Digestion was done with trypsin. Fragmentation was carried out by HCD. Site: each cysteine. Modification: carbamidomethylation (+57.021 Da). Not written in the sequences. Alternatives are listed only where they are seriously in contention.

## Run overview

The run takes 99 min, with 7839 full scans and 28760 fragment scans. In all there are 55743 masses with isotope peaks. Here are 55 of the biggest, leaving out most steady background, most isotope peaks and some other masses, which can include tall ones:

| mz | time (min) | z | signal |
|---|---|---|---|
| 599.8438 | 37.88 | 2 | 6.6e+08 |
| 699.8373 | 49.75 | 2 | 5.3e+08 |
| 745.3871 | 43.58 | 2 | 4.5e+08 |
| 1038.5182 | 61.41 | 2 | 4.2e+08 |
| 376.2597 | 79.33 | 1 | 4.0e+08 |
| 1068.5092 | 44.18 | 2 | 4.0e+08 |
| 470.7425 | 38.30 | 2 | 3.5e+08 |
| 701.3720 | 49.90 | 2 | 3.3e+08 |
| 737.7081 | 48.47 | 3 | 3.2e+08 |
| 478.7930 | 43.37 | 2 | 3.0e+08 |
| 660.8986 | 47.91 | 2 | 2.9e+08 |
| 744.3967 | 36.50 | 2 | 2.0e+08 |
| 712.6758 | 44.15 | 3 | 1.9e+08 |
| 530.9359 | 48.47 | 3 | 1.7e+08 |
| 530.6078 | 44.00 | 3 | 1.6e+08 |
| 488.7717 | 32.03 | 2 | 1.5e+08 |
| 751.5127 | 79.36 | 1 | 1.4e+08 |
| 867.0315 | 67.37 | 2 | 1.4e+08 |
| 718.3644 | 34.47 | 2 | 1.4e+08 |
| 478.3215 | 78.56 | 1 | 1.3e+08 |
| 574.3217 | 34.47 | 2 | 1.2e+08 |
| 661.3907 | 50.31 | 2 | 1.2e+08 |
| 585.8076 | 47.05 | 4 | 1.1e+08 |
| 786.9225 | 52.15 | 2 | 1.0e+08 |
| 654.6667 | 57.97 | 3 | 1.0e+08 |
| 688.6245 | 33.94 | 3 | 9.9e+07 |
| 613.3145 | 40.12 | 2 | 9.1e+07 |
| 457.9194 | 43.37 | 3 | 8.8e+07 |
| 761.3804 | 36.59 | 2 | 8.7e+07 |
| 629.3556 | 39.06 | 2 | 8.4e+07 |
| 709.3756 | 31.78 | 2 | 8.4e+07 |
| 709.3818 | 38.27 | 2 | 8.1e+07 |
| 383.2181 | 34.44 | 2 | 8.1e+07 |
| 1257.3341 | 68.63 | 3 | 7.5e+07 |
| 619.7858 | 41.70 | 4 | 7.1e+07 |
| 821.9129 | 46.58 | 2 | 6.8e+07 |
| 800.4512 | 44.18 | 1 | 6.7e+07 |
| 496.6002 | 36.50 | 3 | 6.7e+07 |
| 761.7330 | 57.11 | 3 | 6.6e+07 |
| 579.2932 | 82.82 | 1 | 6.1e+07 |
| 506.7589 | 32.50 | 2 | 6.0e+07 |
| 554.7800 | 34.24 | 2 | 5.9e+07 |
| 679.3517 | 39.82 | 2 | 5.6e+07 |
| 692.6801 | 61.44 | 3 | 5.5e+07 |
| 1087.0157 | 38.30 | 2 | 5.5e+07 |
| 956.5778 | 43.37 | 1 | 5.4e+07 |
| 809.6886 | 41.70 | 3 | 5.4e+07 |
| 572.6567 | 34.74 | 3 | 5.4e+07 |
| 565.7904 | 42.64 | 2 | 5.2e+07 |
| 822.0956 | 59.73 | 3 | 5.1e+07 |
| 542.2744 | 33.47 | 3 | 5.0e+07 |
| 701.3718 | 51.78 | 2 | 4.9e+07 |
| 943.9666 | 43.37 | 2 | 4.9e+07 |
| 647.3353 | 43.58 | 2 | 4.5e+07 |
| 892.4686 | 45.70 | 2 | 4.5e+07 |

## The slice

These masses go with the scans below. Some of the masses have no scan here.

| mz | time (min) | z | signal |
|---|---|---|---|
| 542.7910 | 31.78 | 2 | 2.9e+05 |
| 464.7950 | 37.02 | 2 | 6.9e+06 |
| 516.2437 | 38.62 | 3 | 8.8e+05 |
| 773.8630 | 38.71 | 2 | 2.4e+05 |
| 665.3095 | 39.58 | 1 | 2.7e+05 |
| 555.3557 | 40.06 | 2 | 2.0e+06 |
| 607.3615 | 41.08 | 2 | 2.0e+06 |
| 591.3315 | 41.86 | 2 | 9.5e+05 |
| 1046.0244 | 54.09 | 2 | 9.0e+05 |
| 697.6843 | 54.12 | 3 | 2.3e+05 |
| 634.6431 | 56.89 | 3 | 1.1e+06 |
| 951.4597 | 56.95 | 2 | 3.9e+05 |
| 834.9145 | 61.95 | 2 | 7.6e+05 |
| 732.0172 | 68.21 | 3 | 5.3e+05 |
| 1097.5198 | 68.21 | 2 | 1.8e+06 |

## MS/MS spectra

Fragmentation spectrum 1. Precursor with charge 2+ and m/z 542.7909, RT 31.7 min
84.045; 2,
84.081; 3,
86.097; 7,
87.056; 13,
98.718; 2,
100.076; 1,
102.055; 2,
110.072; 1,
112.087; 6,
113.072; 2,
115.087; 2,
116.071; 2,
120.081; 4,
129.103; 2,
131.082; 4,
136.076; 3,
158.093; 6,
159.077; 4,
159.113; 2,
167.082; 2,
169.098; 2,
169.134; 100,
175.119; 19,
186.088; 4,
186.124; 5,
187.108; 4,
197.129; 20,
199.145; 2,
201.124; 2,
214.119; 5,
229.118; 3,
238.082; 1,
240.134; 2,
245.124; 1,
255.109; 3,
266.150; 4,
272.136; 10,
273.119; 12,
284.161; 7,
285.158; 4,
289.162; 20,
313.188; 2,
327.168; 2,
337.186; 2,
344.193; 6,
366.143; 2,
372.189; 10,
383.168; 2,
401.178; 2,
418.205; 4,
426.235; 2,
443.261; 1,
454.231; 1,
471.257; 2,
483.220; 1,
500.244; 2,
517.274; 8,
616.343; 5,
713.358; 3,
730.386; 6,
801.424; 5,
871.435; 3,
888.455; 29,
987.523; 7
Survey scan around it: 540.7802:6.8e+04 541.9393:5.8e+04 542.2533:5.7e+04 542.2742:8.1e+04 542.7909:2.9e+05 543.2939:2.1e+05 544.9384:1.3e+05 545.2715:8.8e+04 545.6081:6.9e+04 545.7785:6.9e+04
Top hit: PVSANVVENR
P(correct): 99%
Ion assignments:
a2 169.134
y8 888.455
b2 197.129
y2 289.162
y1 175.119
imm. N 87.056
internal SAN 273.119
y2-NH3 272.136
internal VSAN 372.189
y4 517.274
y9 987.523
b3 284.161
imm. R-NH3 112.087
y1-NH3 158.093
y6 730.386
internal NV-CO 186.124
y5 616.343
y7 801.424
internal NV 214.119
internal SA 159.077
b3-H2O 266.150
internal AN 186.088
y3 418.205
internal SA-CO 131.082
internal VS 187.108
internal ANV 285.158
internal SAN-H2O 255.109
internal VE 229.118
y8-NH3 871.435
y6-NH3 713.358
y3-NH3 401.178
internal VS-H2O 169.098
b4-H2O 337.186
y4-NH3 500.244
imm. E-H2O 84.045
internal VE-CO 201.124
internal NVV 313.188
internal VV 199.145
internal VS-CO 159.113
imm. E 102.055

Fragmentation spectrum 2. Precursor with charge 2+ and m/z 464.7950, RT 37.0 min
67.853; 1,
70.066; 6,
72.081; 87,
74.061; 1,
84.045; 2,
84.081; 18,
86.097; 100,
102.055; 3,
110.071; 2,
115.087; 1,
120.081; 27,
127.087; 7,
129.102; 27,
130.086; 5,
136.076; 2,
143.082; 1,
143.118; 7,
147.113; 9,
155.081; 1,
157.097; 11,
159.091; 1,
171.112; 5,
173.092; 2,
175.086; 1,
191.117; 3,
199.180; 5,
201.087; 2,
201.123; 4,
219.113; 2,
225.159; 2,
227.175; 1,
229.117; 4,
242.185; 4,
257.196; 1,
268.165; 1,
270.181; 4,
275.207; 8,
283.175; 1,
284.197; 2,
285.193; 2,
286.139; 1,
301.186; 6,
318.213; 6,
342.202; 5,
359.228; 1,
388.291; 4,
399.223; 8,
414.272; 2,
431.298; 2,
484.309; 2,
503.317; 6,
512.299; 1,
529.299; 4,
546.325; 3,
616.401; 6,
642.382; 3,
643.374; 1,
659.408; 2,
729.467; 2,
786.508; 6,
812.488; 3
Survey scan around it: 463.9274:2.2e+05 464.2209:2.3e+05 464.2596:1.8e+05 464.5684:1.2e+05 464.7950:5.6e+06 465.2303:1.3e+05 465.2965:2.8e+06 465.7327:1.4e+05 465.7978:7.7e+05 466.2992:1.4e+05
Top hit: AAGILDKLK
P(correct): 80%
Ion assignments:
imm. L/I 86.097
y1-H2O 129.102
imm. K-NH3 84.081
y1 147.113
internal GILD 399.223
y5 616.401
y7 786.508
y4 503.317
internal ILD 342.202
y1-NH3 130.086
y3 388.291
y2-H2O 242.185
internal GIL 284.197
a2 115.087
b2 143.082

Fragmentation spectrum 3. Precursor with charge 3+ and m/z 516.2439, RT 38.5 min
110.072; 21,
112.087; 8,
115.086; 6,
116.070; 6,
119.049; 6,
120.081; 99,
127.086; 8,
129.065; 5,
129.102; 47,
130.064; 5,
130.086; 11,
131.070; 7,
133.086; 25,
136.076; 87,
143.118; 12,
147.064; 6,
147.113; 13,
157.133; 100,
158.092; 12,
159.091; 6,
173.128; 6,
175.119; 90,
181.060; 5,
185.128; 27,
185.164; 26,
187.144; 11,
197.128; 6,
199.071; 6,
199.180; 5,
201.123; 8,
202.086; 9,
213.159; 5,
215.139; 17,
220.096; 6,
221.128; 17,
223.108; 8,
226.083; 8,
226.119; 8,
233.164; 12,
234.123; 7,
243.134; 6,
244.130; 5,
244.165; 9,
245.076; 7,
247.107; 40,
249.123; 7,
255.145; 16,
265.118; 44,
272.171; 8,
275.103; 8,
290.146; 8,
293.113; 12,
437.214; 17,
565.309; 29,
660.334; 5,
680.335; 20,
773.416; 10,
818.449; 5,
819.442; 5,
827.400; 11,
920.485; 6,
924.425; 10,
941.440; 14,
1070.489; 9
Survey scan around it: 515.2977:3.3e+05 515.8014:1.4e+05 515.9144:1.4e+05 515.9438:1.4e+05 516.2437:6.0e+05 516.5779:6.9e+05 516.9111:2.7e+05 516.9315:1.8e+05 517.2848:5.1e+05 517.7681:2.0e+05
Top hit: ALEYENFDKFDR
P(correct): 99%
Ion assignments:
a2 157.133
imm. F 120.081
y1 175.119
imm. Y 136.076
internal EY-CO 265.118
y4 565.309
b2 185.128
y5 680.335
y3 437.214
internal LE-CO 215.139
y7 941.440
internal EY 293.113
y1-NH3 158.092
y6 827.400
y7-NH3 924.425
y8 1070.489
imm. R-NH3 112.087
internal EY-H2O 275.103
y2 290.146
internal LE 243.134
internal DK 244.130

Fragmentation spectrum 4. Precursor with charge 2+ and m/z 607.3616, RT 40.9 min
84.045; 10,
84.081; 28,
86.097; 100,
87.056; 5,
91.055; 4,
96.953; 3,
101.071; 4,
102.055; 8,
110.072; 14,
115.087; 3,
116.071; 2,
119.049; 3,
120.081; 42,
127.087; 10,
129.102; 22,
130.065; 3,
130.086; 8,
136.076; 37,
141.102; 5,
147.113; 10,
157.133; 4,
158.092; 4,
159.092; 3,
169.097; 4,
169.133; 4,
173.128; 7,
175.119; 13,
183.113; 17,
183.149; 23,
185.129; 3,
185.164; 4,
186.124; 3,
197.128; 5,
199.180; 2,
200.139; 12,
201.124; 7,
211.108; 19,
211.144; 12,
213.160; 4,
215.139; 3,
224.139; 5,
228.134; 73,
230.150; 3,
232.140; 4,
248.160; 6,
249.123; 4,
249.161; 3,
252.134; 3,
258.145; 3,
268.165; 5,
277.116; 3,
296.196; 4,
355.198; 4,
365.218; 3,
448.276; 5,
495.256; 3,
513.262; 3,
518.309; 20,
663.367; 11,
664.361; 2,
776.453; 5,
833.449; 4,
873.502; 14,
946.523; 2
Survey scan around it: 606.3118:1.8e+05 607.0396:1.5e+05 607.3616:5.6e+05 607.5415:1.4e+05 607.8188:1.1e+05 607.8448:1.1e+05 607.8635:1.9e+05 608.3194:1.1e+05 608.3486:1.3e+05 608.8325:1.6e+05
Top hit: LNIPLGSASLTK
P(correct): 99%
Ion assignments:
imm. L/I 86.097
b2 228.134
imm. K-NH3 84.081
y1-H2O 129.102
b2-NH3 211.108
y9 873.502
a2 200.139
y7 663.367
y1 147.113
y1-NH3 130.086
y2 248.160
y8 776.453
internal PLG 268.165
imm. N 87.056
y4 448.276
internal PLGS 355.198
y2-H2O 230.150
internal LGS 258.145

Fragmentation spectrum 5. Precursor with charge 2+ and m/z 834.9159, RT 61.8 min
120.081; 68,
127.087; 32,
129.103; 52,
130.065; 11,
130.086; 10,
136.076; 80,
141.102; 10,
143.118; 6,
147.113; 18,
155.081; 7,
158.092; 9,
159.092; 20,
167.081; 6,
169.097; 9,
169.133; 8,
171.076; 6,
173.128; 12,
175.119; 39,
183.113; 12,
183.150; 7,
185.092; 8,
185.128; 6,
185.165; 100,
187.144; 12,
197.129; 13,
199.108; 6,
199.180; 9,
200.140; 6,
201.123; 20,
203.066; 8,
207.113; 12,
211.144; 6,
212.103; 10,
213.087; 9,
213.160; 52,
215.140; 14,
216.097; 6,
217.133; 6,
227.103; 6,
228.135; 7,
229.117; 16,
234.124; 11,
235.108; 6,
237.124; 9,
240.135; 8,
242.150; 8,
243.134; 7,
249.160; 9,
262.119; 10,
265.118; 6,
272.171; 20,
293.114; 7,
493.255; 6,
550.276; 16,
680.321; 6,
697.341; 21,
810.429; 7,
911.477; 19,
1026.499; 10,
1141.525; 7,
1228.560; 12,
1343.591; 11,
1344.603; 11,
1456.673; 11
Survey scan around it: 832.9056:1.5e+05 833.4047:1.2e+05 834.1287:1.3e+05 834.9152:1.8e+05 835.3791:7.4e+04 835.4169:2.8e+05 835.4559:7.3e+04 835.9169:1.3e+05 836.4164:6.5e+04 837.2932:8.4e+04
Top hit: IVLDSDDTLFGGFNR
P(correct): 99%
Ion assignments:
a2 185.165
imm. F 120.081
b2 213.160
y1 175.119
y6 697.341
y8 911.477
y5 550.276
y11 1228.560
y13 1456.673
y12+i 1344.603
y12 1343.591
y9 1026.499
internal FGG 262.119
y1-NH3 158.092
y7 810.429
y10 1141.525
y4 493.255
y6-NH3 680.321

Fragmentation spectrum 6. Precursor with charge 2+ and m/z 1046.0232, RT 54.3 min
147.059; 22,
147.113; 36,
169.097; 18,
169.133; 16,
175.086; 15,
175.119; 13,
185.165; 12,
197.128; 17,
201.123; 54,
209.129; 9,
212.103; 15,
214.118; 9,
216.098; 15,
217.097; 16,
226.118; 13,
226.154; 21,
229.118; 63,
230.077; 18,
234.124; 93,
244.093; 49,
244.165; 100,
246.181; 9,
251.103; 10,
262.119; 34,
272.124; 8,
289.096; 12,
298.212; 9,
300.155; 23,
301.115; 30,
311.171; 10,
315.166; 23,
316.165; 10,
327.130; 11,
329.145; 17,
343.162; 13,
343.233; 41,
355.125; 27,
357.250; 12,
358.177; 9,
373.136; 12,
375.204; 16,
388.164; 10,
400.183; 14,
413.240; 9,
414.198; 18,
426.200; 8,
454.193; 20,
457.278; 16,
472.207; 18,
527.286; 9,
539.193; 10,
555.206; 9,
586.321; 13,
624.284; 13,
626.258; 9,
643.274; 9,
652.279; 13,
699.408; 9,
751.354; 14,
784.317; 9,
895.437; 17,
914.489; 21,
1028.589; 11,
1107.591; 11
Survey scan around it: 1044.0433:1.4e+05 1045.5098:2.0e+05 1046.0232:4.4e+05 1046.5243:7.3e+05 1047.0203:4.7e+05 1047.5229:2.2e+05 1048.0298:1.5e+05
Top hit: NFLTGSDDNVISQIENPVK with an M+1 precursor
P(correct): 95%
Ion assignments:
a2 234.124
y3 343.233
y1 147.113
b2 262.119
y8 914.489
internal DNV 329.145
b3 375.204
y4 457.278
y5 586.321
internal NPV 311.171
b3-NH3 358.177
y6 699.408
y2 246.181

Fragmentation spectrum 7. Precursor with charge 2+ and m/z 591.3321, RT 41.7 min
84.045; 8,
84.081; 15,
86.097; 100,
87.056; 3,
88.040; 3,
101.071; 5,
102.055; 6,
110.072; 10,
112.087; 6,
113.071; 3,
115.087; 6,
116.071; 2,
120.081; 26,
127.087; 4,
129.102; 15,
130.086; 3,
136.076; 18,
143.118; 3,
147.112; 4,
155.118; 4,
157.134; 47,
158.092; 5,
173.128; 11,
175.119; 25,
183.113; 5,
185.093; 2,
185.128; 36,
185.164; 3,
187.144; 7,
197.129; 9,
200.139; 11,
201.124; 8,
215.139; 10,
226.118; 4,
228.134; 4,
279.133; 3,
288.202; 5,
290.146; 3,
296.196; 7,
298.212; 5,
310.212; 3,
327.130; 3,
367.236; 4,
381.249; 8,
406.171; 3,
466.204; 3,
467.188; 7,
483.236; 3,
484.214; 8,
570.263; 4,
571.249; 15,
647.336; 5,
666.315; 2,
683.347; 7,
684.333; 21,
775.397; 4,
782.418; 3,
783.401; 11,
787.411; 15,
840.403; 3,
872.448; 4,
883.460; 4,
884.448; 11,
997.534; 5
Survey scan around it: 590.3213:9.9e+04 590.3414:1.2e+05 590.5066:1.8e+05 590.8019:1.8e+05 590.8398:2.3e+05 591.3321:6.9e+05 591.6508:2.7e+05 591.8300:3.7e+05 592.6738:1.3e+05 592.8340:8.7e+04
Top hit: AILTVLSPN[Ammonia-loss]DR
P(correct): 75%
Ion assignments:
imm. L/I 86.097
a2 157.134
b2 185.128
y1 175.119
y6 684.333
y5 571.249
y7 783.401
y8 884.448
internal TV-CO 173.128
internal LT 215.139
internal LT-H2O 197.129
y4 484.214
b4-H2O 381.249
internal TV 201.124
internal LT-CO 187.144
y4-NH3 467.188
imm. R-NH3 112.087
internal TV-H2O 183.113
y1-NH3 158.092
b3 298.212
y9 997.534
y4-H2O 466.204
y2 290.146
imm. D 88.040
y6-H2O 666.315
internal SP 185.093

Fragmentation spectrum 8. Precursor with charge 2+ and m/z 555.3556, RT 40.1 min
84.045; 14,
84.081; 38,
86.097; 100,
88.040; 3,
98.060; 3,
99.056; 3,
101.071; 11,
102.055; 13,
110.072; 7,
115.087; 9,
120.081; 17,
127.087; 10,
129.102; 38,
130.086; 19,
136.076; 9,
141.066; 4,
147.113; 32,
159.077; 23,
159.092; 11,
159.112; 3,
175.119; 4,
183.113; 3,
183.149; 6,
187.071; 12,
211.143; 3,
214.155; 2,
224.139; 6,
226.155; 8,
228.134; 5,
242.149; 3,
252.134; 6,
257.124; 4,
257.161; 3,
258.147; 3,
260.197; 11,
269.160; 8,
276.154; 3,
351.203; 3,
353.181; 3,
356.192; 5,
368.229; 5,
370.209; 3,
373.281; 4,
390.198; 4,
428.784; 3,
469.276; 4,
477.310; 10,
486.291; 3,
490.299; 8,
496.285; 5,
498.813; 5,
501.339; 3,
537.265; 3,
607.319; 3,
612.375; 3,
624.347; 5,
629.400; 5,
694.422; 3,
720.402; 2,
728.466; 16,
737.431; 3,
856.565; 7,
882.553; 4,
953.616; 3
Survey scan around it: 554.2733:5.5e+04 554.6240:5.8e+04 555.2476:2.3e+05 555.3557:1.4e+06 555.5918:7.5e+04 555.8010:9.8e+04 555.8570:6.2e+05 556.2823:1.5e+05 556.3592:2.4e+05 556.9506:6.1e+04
Top hit: [Carbamyl]-IPKVQQLLK
P(correct): 85%
Ion assignments:
imm. L/I 86.097
a1 129.102
imm. K-NH3 84.081
y1 147.113
y1-NH3 130.086
y6 728.466
imm. Q-NH3 84.045
y2 260.197
imm. Q 101.071
y8^2 477.310
a2 226.155
y7 856.565
internal VQ 228.134
y5 629.400
internal VQQ 356.192
internal QQ 257.124
y3 373.281
internal VQQL 469.276
y4 501.339
b6 737.431
internal QL 242.149
internal PKVQQL 694.422
y5-NH3 612.375
y8 953.616
internal QQL 370.209
y7^2 428.784
internal QL-CO 214.155
b6-NH3 720.402

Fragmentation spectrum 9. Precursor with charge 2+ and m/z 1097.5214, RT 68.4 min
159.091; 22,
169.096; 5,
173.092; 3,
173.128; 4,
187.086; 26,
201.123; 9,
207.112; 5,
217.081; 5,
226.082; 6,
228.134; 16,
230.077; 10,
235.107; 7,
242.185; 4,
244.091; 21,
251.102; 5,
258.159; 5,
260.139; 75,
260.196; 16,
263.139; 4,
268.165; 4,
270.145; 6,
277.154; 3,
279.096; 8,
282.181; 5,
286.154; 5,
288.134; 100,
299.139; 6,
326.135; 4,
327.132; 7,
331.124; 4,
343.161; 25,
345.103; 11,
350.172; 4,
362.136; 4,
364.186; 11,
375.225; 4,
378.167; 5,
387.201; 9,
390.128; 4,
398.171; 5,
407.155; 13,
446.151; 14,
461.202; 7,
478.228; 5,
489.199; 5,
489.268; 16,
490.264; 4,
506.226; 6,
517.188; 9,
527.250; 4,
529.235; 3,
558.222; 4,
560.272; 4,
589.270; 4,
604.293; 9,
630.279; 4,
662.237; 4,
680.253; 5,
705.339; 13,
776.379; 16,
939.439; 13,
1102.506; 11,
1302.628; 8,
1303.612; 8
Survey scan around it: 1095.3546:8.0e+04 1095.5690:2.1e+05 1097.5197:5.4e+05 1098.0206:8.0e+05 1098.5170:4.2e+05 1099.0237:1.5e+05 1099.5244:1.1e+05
Top hit: TWVQDYVSLYYATDNDIK
P(correct): 99%
Ion assignments:
b2 288.134
a2 260.139
internal VQD 343.161
imm. W 159.091
internal QD 244.091
y2 260.196
internal VQ 228.134
y4 489.268
y7 776.379
internal TDND 446.151
y8 939.439
y6 705.339
internal QDY 407.155
internal SLY 364.186
internal DND 345.103
y9 1102.506
internal DN 230.077
y5 604.293
b3 387.201
internal SL 201.123
internal DY 279.096
y11 1302.628
internal YA 235.107
internal YY 327.132
internal VQDY 506.226
internal YY-CO 299.139
internal YYA 398.171
internal YA-CO 207.112
internal WV-CO 258.159
internal DYV 378.167
internal DY-CO 251.102
internal WV 286.154
internal TD 217.081
internal SL-CO 173.128
y3 375.225
b5 630.279
internal TDN 331.124
internal YV 263.139
y2-H2O 242.185
internal YVS 350.172
internal SLYY 527.250
internal AT 173.092
internal LY 277.154

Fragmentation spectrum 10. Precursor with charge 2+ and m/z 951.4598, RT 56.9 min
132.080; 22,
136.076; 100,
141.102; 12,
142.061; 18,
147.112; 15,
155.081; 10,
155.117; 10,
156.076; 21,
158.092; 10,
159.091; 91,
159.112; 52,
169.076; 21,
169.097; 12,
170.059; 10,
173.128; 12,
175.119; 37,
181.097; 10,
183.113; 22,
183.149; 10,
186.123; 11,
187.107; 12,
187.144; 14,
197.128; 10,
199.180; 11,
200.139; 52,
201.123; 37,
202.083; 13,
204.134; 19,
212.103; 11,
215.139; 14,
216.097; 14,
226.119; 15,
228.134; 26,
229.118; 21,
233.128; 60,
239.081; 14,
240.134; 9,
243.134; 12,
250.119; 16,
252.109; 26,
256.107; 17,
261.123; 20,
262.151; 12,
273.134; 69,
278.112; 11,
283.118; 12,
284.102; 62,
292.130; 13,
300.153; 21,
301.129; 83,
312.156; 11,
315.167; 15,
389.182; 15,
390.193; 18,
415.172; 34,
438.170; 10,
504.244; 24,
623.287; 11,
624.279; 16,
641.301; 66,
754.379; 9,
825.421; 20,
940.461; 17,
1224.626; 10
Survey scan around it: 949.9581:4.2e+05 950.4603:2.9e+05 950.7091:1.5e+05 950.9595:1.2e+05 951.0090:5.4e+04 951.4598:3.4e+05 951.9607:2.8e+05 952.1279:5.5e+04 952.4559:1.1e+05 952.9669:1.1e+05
Top hit: NWNYTGLIDAIHNGEGK
P(correct): 99%
Ion assignments:
imm. Y 136.076
imm. W 159.091
b2 301.129
a2 273.134
y6 641.301
b2-NH3 284.102
internal ID-CO 201.123
b3 415.172
internal HN 252.109
y5 504.244
internal ID 229.118
internal IDA 300.153
y8 825.421
y2 204.134
y4 390.193
y9 940.461
y6-NH3 624.279
internal NY-CO 250.119
y1 147.112
y3-H2O 315.167
b2-H2O 283.118
y2-NH3 187.107
y2-H2O 186.123
y6-H2O 623.287
internal NY 278.112
internal HNGE 438.170
y7 754.379

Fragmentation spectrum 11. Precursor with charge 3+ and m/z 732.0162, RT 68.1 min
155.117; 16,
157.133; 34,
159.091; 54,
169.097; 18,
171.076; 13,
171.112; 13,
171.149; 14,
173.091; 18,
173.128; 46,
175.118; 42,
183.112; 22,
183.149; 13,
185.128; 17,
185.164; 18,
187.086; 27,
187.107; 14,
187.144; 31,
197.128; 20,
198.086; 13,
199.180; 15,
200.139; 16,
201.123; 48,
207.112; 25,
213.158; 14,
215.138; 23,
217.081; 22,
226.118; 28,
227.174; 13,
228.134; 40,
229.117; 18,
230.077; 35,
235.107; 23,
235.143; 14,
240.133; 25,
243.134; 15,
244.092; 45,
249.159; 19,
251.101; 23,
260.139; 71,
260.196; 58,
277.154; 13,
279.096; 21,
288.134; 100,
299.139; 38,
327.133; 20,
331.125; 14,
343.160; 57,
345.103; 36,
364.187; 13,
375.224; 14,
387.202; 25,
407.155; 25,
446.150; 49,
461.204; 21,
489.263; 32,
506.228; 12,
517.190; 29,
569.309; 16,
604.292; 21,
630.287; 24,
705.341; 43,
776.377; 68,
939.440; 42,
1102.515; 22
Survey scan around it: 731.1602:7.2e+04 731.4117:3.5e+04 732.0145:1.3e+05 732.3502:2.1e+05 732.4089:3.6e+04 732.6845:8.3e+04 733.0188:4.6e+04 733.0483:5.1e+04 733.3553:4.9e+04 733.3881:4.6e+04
Same neutral mass as scan 9, at another charge and at about the same time. The peaks in common include scan 9's b5, y2, y3, y4, y5, y6, y7 and y8.
Top hit: TWVQDYVSLYYATDNDIK
P(correct): 99%
Ion assignments:
b2 288.134
a2 260.139
y7 776.377
y2 260.196
internal VQD 343.160
imm. W 159.091
internal TDND 446.150
y6 705.341
y8 939.440
internal DND 345.103
y4 489.263
b3 387.202
internal QDY 407.155
b5 630.287
y5 604.292
internal TDN 331.125
y3 375.224
internal SLY 364.187

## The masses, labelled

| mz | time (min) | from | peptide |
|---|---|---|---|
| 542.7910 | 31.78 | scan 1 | PVSANVVENR |
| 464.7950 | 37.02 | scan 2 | AAGILDKLK (uncertain) |
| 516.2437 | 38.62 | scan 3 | ALEYENFDKFDR |
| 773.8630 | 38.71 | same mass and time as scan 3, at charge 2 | ALEYENFDKFDR |
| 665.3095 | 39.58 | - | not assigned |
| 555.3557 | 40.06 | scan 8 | [Carbamyl]-IPKVQQLLK |
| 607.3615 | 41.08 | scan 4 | LNIPLGSASLTK |
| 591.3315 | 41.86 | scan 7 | AILTVLSPN[Ammonia-loss]DR (uncertain) |
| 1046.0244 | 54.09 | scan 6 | NFLTGSDDNVISQIENPVK with an M+1 precursor |
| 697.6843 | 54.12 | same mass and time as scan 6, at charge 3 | NFLTGSDDNVISQIENPVK with an M+1 precursor |
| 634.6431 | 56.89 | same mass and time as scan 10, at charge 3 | NWNYTGLIDAIHNGEGK |
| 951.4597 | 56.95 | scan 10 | NWNYTGLIDAIHNGEGK |
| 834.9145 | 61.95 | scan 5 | IVLDSDDTLFGGFNR |
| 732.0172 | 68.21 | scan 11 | TWVQDYVSLYYATDNDIK |
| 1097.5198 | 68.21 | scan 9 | TWVQDYVSLYYATDNDIK |